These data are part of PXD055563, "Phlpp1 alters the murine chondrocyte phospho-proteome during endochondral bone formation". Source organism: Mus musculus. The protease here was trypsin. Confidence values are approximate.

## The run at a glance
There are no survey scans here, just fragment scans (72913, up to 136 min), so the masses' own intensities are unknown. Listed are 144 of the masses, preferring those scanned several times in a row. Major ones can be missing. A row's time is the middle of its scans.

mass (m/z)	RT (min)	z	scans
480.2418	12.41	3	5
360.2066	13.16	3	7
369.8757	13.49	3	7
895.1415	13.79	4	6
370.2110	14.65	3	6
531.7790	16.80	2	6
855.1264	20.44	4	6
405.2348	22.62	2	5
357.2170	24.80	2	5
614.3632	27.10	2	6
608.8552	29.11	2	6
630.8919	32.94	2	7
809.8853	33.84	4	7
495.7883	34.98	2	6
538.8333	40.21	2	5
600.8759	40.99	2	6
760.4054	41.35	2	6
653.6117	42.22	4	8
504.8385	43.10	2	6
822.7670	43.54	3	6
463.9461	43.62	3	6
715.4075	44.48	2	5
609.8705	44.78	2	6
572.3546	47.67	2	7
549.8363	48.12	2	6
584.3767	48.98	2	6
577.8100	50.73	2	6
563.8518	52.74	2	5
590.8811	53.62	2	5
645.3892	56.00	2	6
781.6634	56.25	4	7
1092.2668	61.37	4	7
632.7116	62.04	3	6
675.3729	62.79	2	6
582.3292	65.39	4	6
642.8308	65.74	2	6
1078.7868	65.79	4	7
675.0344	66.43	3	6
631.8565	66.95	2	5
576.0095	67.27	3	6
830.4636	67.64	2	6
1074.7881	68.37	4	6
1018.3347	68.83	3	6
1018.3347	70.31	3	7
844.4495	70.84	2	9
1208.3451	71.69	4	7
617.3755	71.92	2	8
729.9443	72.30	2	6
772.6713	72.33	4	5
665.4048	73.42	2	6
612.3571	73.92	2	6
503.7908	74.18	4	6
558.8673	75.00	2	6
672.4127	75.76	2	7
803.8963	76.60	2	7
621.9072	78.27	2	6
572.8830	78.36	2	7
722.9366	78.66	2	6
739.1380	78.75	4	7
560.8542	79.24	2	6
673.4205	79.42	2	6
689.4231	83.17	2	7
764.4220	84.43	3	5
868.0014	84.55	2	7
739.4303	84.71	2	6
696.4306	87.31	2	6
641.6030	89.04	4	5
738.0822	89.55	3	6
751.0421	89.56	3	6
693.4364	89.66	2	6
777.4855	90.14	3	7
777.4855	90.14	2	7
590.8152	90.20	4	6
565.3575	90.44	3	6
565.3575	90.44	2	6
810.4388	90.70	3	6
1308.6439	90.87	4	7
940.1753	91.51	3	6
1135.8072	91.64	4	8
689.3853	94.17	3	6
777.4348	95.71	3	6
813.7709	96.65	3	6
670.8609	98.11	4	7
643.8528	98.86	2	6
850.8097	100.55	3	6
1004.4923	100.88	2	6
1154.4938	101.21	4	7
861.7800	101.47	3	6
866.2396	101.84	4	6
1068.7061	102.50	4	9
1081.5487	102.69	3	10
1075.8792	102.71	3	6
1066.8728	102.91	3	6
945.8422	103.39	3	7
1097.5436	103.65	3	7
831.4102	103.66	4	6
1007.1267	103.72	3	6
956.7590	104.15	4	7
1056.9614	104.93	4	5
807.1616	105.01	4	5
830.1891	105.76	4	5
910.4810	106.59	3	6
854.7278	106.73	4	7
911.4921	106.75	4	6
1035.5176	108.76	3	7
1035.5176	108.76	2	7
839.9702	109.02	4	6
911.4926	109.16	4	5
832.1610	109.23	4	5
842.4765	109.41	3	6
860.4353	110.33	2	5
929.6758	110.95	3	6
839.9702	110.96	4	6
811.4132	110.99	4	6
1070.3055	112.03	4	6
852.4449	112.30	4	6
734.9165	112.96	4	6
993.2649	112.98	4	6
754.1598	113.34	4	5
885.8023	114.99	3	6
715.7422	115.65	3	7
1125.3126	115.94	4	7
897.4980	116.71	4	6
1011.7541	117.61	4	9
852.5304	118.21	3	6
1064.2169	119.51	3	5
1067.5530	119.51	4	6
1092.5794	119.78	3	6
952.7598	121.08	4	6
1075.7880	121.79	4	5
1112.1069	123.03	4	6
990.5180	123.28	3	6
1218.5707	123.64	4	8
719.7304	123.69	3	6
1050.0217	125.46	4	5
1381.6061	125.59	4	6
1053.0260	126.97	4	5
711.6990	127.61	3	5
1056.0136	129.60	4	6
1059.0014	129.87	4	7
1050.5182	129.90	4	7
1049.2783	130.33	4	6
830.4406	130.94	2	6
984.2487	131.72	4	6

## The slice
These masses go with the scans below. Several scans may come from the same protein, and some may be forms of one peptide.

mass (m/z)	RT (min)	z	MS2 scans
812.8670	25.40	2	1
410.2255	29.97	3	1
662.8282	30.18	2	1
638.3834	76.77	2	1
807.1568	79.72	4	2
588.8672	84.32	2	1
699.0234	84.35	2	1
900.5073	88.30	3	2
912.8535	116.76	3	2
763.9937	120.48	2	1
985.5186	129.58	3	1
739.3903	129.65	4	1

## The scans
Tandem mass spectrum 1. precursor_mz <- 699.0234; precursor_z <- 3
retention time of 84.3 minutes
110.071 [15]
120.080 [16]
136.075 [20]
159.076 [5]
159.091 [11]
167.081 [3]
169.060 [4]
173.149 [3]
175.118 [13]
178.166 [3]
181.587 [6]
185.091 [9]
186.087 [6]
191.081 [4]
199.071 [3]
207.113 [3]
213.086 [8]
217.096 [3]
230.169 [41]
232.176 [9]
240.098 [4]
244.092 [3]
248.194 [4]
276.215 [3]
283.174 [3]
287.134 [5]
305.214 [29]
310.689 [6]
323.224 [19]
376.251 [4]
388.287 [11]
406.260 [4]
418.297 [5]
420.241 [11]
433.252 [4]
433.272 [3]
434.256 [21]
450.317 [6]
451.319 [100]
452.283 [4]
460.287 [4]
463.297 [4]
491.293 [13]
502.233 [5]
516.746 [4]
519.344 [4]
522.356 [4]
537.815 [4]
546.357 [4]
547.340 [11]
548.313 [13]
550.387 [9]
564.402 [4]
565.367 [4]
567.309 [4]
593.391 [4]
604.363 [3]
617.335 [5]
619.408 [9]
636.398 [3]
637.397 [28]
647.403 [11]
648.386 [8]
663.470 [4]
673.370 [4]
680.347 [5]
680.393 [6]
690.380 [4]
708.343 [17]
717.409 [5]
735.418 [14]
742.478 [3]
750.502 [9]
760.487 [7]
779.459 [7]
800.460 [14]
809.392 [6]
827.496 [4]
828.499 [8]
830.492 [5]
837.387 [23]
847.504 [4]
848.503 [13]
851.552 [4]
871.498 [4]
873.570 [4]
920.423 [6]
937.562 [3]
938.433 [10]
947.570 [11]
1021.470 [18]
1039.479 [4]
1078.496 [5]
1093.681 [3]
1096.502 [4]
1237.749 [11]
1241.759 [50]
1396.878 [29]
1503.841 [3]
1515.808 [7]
Call: [TMTpro]-WGC[Carbamidomethyl]ETTGQAYWK[TMTpro] - 99%
From: Envelope polyprotein (env, A0A345IT93)
Peak labels: 136.075 (immonium Y) | 159.091 (immonium W) | 287.134 (internal-TGQ) | 305.214 (whole tag) | 310.689 (y2-NH3(2+)) | 451.319 (y1) | 463.297 (a1) | 491.293 (b1) | 548.313 (b2) | 637.397 (y2) | 680.347 (a3) | 708.343 (b3) | 800.460 (y3) | 809.392 (a4) | 837.387 (b4) | 871.498 (y4) | 920.423 (b5-H2O) | 938.433 (b5) | 1021.470 (b6-H2O) | 1039.479 (b6) | 1078.496 (b7-H2O) | 1096.502 (b7)

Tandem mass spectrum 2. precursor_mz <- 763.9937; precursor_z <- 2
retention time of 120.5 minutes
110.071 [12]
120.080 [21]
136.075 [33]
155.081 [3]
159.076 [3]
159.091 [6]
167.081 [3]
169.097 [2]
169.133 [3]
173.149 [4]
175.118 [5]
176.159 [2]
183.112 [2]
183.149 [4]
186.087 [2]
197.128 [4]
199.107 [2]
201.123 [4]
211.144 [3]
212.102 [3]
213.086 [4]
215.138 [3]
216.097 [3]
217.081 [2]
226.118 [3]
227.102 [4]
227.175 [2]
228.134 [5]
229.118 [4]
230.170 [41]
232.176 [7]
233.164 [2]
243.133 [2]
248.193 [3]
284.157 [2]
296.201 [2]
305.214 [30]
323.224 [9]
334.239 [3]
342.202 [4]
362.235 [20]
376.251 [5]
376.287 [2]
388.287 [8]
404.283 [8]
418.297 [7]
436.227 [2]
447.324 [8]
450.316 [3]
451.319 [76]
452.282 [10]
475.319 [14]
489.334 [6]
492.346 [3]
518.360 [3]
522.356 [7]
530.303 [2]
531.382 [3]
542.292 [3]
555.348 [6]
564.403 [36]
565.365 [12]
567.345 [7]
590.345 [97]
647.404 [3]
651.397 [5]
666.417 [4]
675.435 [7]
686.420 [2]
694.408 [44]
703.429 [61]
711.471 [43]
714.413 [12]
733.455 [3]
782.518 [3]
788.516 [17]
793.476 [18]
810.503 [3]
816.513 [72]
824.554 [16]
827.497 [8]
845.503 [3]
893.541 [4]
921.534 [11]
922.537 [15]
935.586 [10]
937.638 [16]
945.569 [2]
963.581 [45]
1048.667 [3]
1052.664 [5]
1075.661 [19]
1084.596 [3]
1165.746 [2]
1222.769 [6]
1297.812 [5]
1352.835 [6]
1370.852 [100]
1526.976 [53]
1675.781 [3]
Call: [TMTpro]-GLDLLFLK[TMTpro] - 99%
From: Envelope polyprotein (env, A0A345IT93) (or a close relative)
Peak labels: 120.080 (immonium F) | 201.123 (internal-LD-CO) | 227.175 (internal-LL) | 229.118 (internal-LD) | 305.214 (whole tag) | 334.239 (a1) | 342.202 (internal-LDL) | 362.235 (b1) | 447.324 (a2) | 451.319 (y1) | 475.319 (b2) | 564.403 (y2) | 590.345 (b3) | 675.435 (a4) | 703.429 (b4) | 711.471 (y3) | 788.516 (a5) | 816.513 (b5) | 824.554 (y4) | 935.586 (a6) | 937.638 (y5) | 945.569 (b6-H2O) | 963.581 (b6) | 1052.664 (y6) | 1165.746 (y7) | 1526.976 (p)

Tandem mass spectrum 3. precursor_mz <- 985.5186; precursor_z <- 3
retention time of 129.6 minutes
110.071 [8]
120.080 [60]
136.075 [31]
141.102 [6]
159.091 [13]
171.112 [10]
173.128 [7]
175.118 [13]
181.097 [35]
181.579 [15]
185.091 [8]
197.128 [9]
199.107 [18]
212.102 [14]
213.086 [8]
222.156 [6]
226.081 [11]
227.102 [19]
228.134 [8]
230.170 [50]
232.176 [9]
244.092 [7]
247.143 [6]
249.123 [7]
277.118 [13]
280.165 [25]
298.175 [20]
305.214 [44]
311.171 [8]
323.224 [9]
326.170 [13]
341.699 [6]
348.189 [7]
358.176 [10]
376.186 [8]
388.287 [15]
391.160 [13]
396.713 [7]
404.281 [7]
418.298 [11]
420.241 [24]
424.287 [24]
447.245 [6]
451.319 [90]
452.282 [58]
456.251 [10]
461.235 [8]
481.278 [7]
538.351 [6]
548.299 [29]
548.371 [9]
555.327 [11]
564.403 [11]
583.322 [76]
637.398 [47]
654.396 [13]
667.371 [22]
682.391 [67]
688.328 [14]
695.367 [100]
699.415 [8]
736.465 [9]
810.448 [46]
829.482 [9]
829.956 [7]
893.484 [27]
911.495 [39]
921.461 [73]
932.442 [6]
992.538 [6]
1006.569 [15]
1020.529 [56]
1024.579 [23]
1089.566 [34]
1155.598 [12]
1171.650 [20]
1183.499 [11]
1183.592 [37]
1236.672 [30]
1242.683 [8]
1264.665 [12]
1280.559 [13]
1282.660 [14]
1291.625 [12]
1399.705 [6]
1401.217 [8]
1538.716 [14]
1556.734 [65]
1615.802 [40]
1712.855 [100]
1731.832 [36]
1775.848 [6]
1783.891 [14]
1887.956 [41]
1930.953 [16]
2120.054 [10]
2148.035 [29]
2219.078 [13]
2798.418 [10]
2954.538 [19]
Call: [TMTpro]-FMVQTIFAPPNISDMEAVWK[TMTpro] + a sodium ion in place of a proton (+21.982 Da) (site open) - 90%
From: Vesicle-associated membrane protein-associated protein A (Vapa, Q9WV55)
Peak labels: 120.080 (immonium F) | 159.091 (immonium W) | 171.112 (internal-AV) | 212.102 (internal-PN) | 228.134 (internal-VQ) | 305.214 (whole tag) | 424.287 (a1) | 451.319 (y1) | 452.282 (b1) | 555.327 (a2) | 583.322 (b2) | 637.398 (y2) | 654.396 (a3) | 682.391 (b3) | 736.465 (y3) | 810.448 (b4) | 893.484 (b5-H2O) | 911.495 (b5) | 1006.569 (b6-H2O) | 1024.579 (b6) | 1171.650 (b7) | 1242.683 (b8) | 1291.625 (y8) | 1615.802 (y11) | 1712.855 (y12) | 1783.891 (y13) | 1887.956 (b14) | 1930.953 (y14) | 2120.054 (a16) | 2148.035 (b16) | 2219.078 (b17) | 2954.538 (p)

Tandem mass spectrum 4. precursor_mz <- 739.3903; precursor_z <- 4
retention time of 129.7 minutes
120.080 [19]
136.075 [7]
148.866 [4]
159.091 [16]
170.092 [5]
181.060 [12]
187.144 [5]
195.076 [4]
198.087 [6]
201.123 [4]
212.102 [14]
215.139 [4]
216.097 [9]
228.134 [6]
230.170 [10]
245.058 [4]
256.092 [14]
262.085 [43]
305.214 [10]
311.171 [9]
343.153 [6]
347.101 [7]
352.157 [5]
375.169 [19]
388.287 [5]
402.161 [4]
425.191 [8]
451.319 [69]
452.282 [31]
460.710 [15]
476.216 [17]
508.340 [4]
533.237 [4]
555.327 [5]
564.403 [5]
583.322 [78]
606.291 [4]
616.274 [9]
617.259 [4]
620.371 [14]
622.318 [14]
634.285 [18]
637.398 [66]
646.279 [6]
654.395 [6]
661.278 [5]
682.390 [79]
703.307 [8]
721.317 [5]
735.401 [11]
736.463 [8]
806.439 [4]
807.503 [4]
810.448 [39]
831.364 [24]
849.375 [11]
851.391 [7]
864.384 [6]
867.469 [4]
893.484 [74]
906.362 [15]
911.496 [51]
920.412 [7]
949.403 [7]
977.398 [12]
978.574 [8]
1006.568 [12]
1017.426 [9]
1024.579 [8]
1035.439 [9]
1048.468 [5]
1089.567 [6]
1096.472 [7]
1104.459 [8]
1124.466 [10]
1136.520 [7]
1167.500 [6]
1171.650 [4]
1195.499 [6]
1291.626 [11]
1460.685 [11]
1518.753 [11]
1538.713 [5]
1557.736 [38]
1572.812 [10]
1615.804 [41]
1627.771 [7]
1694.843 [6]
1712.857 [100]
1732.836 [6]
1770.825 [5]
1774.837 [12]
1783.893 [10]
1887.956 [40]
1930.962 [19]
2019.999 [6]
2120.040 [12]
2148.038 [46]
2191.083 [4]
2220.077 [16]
Same neutral mass as scan 3, at another charge and at about the same time. A modification may sit on another residue here, which would move the fragments between the two sites. Recurring here: that scan's y1, y2, y3, y8, y11, y12, y13 and y14.
Call: [TMTpro]-FMVQTIFAPPNISDMEAVWK[TMTpro], carrying a sodium ion in place of a proton (+21.982 Da) at an undetermined site - 90%
From: Vesicle-associated membrane protein-associated protein A (Vapa, Q9WV55)
Peak labels: 120.080 (immonium F) | 159.091 (immonium W) | 187.144 (internal-TI-CO) | 201.123 (internal-IS) | 212.102 (internal-PN) | 215.139 (internal-TI) | 228.134 (internal-VQ) | 305.214 (whole tag) | 451.319 (y1) | 452.282 (b1) | 555.327 (a2) | 583.322 (b2) | 620.371 (y2-NH3) | 637.398 (y2) | 654.395 (a3) | 682.390 (b3) | 736.463 (y3) | 807.503 (y4) | 810.448 (b4) | 893.484 (b5-H2O) | 911.496 (b5) | 1006.568 (b6-H2O) | 1024.579 (b6) | 1089.567 (y6) | 1171.650 (b7) | 1291.626 (y8) | 1518.753 (y10) | 1615.804 (y11) | 1694.843 (y12-H2O) | 1712.857 (y12) | 1783.893 (y13) | 1930.962 (y14) | 2120.040 (a16) | 2148.038 (b16)

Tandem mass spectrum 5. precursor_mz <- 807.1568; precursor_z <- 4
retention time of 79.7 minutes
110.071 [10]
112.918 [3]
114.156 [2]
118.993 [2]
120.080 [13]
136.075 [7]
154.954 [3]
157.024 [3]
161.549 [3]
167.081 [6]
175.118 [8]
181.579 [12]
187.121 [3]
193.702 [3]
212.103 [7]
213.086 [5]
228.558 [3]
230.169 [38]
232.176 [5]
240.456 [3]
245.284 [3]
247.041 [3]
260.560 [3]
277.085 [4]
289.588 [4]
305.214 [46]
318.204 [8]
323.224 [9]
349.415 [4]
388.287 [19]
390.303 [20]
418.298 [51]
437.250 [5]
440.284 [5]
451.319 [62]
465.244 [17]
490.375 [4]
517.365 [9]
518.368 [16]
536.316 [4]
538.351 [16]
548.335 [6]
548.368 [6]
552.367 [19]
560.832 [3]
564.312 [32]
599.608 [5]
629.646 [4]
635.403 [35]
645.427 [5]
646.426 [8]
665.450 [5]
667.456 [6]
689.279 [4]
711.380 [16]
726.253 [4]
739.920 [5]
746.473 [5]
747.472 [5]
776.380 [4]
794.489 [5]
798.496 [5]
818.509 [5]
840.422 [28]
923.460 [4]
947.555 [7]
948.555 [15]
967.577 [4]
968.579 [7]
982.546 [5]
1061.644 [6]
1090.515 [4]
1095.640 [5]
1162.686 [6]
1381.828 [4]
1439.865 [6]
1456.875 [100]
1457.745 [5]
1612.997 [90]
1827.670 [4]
Call: [TMTpro]-C[Carbamidomethyl]VFEMPNENDK[TMTpro]LNDM[Oxidation]EPSK[TMTpro] - 60%; [TMTpro]-C[Carbamidomethyl]VFEM[Oxidation]PNENDK[TMTpro]LNDMEPSK[TMTpro] - 30%
The doubt is over which residue is modified.
From: Vesicle-associated membrane protein-associated protein A (Vapa, Q9WV55)
Peak labels (top candidate): 120.080 (immonium F) | 305.214 (whole tag) | 318.204 (y3(2+)) | 437.250 (a1) | 451.319 (y1) | 465.244 (b1) | 536.316 (a2) | 538.351 (y2) | 564.312 (b2) | 635.403 (y3) | 711.380 (b3) | 840.422 (b4)
Likely co-fragmented peptide: [TMTpro]-LVQTAELTK[TMTpro], 2+, precursor 806.00. Ions: 517.365 (b2) | 552.367 (y2) | 645.427 (b3) | 665.450 (y3) | 746.473 (b4) | 794.489 (y4)

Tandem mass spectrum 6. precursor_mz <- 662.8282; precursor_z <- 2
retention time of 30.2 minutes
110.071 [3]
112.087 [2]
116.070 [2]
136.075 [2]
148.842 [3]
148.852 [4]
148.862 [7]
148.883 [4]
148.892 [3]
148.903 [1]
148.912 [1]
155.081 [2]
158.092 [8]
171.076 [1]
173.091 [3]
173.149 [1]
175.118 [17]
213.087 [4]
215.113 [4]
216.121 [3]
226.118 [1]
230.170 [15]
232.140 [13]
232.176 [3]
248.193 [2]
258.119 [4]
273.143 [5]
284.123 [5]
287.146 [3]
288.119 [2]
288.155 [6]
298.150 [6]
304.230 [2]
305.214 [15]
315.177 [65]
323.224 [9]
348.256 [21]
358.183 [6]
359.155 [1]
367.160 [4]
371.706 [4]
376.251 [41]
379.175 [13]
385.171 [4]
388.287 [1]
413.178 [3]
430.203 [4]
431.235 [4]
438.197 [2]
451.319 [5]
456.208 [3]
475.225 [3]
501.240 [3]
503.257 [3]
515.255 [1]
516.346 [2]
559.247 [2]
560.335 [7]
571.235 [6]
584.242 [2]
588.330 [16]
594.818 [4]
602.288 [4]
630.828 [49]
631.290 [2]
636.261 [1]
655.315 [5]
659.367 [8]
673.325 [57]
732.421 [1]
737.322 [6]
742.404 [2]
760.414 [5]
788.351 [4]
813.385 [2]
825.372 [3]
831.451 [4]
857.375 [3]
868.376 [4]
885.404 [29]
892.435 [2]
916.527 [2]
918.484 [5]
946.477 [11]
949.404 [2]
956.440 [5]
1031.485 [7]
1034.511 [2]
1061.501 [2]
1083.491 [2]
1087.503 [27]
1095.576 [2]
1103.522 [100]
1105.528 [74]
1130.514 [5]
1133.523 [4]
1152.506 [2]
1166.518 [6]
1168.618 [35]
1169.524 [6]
Call: [TMTpro]-APDATADM[Oxidation]GR - 99%
From: Alpha-mannosidase 2C1 (Man2c1, Q91W89)
Peak labels: 112.087 (immonium R-NH3) | 158.092 (y1-NH3) | 175.118 (y1) | 215.113 (y2-NH3) | 232.140 (y2) | 284.123 (internal-PDA) | 288.119 (internal-DAT) | 305.214 (whole tag) | 315.177 (y3-CH4SO) | 348.256 (a1) | 359.155 (internal-DATA) | 376.251 (b1) | 379.175 (y3) | 385.171 (internal-PDAT) | 430.203 (y4-CH4SO) | 456.208 (internal-PDATA) | 501.240 (y5-CH4SO) | 560.335 (a3) | 571.235 (internal-PDATAD) | 588.330 (b3) | 602.288 (y6-CH4SO) | 630.828 (p-CH4SO(2+)) | 659.367 (b4) | 673.325 (y7-CH4SO) | 732.421 (a5) | 737.322 (y7) | 742.404 (b5-H2O) | 760.414 (b5) | 788.351 (y8-CH4SO) | 831.451 (b6) | 885.404 (y9-CH4SO) | 918.484 (a7) | 946.477 (b7) | 949.404 (y9)

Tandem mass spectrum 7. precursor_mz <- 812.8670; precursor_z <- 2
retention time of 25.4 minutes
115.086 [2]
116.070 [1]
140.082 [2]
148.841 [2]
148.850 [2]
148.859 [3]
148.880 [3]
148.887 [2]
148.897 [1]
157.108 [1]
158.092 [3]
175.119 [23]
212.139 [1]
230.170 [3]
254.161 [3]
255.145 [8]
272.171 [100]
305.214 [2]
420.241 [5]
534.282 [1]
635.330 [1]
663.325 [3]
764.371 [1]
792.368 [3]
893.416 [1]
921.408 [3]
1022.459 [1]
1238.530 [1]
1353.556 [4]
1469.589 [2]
Call: [TMTpro]-DNEEETTDDPR - 99%
From: Cell division cycle 5-like protein (Cdc5l, Q6A068)
Peak labels: 157.108 (y1-H2O) | 158.092 (y1-NH3) | 175.119 (y1) | 254.161 (y2-H2O) | 255.145 (y2-NH3) | 272.171 (y2) | 305.214 (whole tag) | 420.241 (b1) | 534.282 (b2) | 635.330 (a3) | 663.325 (b3) | 764.371 (a4) | 792.368 (b4) | 893.416 (a5) | 921.408 (b5) | 1022.459 (b6) | 1238.530 (b8) | 1353.556 (b9)

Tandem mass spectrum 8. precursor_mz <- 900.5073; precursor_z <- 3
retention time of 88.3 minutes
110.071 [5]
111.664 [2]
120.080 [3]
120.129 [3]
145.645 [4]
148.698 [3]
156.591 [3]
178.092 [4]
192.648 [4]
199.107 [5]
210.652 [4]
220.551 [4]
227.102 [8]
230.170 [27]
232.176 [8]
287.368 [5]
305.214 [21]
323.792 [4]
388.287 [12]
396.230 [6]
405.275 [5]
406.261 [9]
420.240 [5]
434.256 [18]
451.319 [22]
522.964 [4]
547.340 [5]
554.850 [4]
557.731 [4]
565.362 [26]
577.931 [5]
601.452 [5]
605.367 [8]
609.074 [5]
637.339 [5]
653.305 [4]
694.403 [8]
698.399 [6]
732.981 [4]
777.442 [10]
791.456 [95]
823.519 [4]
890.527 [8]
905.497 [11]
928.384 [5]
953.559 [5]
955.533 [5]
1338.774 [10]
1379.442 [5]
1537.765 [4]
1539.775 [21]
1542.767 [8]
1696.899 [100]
Call: [TMTpro]-ELK[TMTpro]ETEGWDIVPENK[TMTpro] - 99%
From: Aspartyl aminopeptidase (Dnpep, Q9Z2W0)
Peak labels: 199.107 (internal-PE-CO) | 227.102 (internal-PE) | 305.214 (whole tag) | 396.230 (y4(2+)) | 406.261 (a1) | 434.256 (b1) | 451.319 (y1) | 547.340 (b2) | 554.850 (b4(2+)) | 565.362 (y2) | 605.367 (b5(2+)) | 694.403 (y3) | 698.399 (b7(2+)) | 791.456 (y4) | 890.527 (y5) | 905.497 (b10(2+)) | 1338.774 (b6) | 1696.899 (b9)

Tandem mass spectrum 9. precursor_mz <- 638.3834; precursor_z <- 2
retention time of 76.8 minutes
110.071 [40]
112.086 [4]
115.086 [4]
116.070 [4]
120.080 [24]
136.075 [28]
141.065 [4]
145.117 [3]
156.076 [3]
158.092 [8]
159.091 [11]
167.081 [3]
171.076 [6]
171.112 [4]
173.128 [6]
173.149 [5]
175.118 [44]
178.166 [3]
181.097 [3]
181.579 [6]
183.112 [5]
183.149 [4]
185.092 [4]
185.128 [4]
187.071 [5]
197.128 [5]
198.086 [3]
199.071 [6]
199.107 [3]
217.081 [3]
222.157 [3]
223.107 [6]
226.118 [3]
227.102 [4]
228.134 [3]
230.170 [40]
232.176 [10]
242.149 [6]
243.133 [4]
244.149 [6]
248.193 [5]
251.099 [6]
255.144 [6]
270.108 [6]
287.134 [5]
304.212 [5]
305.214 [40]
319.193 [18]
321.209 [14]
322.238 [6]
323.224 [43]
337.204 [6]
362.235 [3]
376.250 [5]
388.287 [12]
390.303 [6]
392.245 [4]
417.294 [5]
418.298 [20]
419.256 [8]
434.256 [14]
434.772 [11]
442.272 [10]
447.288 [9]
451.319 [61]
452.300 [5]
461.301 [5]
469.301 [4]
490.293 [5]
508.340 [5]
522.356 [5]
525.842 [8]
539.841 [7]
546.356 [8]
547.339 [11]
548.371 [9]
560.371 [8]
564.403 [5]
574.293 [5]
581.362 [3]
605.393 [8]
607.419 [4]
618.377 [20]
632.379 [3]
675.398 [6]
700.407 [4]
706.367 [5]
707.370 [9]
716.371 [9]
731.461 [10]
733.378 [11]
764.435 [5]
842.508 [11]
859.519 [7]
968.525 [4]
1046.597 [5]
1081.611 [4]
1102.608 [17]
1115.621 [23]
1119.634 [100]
Call: [TMTpro]-ELAIQIER - 90%
From: Probable ATP-dependent RNA helicase DDX59 (Ddx59, Q9DBN9)
Peak labels: 112.086 (immonium R-NH3) | 158.092 (y1-NH3) | 175.118 (y1) | 287.134 (y2-NH3) | 305.214 (whole tag) | 434.256 (b1) | 547.339 (b2) | 618.377 (b3) | 731.461 (b4) | 842.508 (y7) | 859.519 (b5)

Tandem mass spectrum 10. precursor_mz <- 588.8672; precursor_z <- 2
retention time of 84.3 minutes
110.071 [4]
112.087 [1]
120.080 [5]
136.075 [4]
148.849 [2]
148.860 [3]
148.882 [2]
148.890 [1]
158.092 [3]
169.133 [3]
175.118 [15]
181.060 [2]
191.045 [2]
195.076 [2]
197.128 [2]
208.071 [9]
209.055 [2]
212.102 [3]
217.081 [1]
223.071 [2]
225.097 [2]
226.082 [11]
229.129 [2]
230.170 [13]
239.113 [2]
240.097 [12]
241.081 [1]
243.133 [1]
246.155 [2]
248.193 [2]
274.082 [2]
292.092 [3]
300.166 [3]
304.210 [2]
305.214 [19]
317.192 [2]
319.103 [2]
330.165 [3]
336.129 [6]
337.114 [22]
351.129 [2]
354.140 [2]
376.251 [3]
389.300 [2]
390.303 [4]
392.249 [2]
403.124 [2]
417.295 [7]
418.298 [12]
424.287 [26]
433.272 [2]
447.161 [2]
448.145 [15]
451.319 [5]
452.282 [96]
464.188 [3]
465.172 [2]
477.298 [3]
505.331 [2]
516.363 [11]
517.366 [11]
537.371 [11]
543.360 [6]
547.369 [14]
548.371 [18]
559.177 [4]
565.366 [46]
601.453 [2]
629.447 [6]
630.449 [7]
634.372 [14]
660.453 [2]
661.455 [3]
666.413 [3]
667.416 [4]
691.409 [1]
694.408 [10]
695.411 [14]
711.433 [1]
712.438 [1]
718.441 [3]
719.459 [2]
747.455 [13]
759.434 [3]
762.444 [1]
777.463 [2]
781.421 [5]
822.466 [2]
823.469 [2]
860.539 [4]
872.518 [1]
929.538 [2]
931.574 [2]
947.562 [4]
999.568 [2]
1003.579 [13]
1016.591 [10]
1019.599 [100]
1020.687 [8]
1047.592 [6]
Call: [TMTpro]-LSEIIAAR - 90%
From: Protein tweety homolog 2 (Ttyh2, Q3TH73)
Peak labels: 112.087 (immonium R-NH3) | 158.092 (y1-NH3) | 175.118 (y1) | 229.129 (y2-NH3) | 246.155 (y2) | 300.166 (y3-NH3) | 305.214 (whole tag) | 317.192 (y3) | 390.303 (a1) | 418.298 (b1) | 505.331 (b2) | 543.360 (y5) | 634.372 (b3) | 719.459 (a4) | 747.455 (b4) | 759.434 (y7) | 860.539 (b5) | 931.574 (b6)

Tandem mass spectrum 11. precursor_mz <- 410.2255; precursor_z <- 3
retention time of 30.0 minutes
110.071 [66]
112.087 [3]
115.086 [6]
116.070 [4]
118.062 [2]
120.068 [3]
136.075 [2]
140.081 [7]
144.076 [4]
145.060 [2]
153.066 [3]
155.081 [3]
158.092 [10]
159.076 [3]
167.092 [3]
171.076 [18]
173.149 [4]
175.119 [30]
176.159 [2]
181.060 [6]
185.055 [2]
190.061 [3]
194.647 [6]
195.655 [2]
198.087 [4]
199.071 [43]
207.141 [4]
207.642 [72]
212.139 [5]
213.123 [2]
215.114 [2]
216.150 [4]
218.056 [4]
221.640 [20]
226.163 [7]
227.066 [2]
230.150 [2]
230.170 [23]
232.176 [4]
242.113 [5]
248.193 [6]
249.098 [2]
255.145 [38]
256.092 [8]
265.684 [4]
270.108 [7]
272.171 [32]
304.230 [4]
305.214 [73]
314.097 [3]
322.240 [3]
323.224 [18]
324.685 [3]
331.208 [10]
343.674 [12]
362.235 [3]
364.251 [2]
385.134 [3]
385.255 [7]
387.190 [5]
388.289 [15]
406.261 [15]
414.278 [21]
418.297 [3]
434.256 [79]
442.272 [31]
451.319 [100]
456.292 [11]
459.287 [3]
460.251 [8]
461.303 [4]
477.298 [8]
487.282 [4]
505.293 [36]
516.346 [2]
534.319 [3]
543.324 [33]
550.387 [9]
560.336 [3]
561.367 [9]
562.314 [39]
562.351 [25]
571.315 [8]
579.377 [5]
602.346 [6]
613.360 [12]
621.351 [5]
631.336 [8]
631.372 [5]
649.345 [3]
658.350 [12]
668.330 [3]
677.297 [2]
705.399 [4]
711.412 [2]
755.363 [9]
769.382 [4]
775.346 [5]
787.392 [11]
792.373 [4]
Call: [TMTpro]-HEDSAIPR - 99%
From: Cell division cycle 5-like protein (Cdc5l, Q6A068)
Peak labels: 110.071 (immonium H) | 112.087 (immonium R-NH3) | 158.092 (y1-NH3) | 175.119 (y1) | 221.640 (b1(2+)) | 255.145 (y2-NH3) | 272.171 (y2) | 305.214 (whole tag) | 343.674 (b3(2+)) | 385.255 (y3) | 387.190 (b4(2+)) | 414.278 (a1) | 442.272 (b1) | 456.292 (y4) | 543.324 (y5) | 571.315 (b2) | 658.350 (y6) | 668.330 (b3-H2O) | 755.363 (b4-H2O) | 769.382 (y7-H2O) | 787.392 (y7)

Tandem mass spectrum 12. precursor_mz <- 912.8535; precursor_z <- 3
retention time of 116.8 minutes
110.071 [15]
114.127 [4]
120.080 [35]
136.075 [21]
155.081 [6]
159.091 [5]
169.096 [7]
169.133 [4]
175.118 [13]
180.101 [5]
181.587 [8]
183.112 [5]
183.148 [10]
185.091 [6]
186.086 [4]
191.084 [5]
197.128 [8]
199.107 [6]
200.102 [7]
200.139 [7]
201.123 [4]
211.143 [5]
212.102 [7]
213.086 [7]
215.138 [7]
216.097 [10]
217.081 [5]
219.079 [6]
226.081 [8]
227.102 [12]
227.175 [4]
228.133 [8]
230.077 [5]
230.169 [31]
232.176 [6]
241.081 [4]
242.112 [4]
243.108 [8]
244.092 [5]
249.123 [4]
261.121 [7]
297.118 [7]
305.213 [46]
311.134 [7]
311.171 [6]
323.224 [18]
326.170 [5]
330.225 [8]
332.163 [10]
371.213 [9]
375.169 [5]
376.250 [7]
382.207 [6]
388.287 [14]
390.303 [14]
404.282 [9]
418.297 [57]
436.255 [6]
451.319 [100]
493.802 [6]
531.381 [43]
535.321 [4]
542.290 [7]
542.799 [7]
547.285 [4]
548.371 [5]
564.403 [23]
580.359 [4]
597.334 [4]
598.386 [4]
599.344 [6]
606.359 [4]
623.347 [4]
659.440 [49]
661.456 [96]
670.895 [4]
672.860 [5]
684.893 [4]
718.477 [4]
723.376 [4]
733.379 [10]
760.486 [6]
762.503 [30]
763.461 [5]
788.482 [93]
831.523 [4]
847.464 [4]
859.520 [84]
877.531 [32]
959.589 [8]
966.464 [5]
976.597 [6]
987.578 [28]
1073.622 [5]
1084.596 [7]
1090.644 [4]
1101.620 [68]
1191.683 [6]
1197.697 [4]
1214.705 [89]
Call: [TMTpro]-ILQEAQNLM[Oxidation]ALTNVDTPLK[TMTpro] - 99%
From: Cell division cycle 5-like protein (Cdc5l, Q6A068)
Peak labels: 183.148 (internal-PL-CO) | 191.084 (internal-M[Oxidation]A-CO) | 197.128 (internal-LT-H2O) | 199.107 (internal-TP) | 200.102 (internal-AQ) | 200.139 (internal-NL-CO) | 211.143 (internal-PL) | 215.138 (internal-LT) | 216.097 (internal-TN) | 217.081 (internal-DT) | 219.079 (internal-M[Oxidation]A) | 228.133 (internal-NL) | 243.108 (internal-QN) | 305.213 (whole tag) | 332.163 (internal-LM[Oxidation]A) | 375.169 (internal-NLM[Oxidation]) | 390.303 (a1) | 418.297 (b1) | 451.319 (y1) | 531.381 (b2) | 564.403 (y2) | 659.440 (b3) | 661.456 (y3) | 760.486 (a4) | 762.503 (y4) | 788.482 (b4) | 831.523 (a5) | 859.520 (b5) | 877.531 (y5) | 959.589 (a6) | 976.597 (y6) | 987.578 (b6) | 1073.622 (y7-NH3) | 1084.596 (b7-NH3) | 1090.644 (y7) | 1101.620 (b7) | 1191.683 (y8) | 1214.705 (b8)

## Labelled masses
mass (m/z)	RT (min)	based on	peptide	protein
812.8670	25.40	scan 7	[TMTpro]-DNEEETTDDPR	Cdc5l
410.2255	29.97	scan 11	[TMTpro]-HEDSAIPR	Cdc5l
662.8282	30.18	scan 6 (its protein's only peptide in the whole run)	[TMTpro]-APDATADM[Oxidation]GR	Man2c1 (rests on one peptide)
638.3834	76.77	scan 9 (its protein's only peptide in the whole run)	[TMTpro]-ELAIQIER	Ddx59 (rests on one peptide)
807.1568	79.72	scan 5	[TMTpro]-C[Carbamidomethyl]VFEMPNENDK[TMTpro]LNDM[Oxidation]EPSK[TMTpro] (site uncertain)	Vapa
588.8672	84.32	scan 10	[TMTpro]-LSEIIAAR	Ttyh2
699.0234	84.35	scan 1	[TMTpro]-WGC[Carbamidomethyl]ETTGQAYWK[TMTpro]	env
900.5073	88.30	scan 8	[TMTpro]-ELK[TMTpro]ETEGWDIVPENK[TMTpro]	Dnpep
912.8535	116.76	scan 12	[TMTpro]-ILQEAQNLM[Oxidation]ALTNVDTPLK[TMTpro]	Cdc5l
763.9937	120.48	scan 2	[TMTpro]-GLDLLFLK[TMTpro]	env (or a close relative)
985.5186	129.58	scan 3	[TMTpro]-FMVQTIFAPPNISDMEAVWK[TMTpro] with a sodium ion in place of a proton (+21.982 Da); the site is not settled	Vapa
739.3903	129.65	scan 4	[TMTpro]-FMVQTIFAPPNISDMEAVWK[TMTpro], carrying a sodium ion in place of a proton (+21.982 Da) at an undetermined site	Vapa

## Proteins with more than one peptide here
- Scans 1 and 2: 2 peptides of Envelope polyprotein (env, A0A345IT93). These scans cover residues 39-50 and 424-431 of its 551 residues. 1 of the peptides could also come from a close relative.
- Scans 3, 4 and 5: 2 peptides of Vesicle-associated membrane protein-associated protein A (Vapa, Q9WV55). These scans cover residues 95-114 and 128-146 of its 249 residues.
- Scans 7, 11 and 12: 3 peptides of Cell division cycle 5-like protein (Cdc5l, Q6A068). These scans cover residues 111-121, 362-380 and 758-765 of its 802 residues.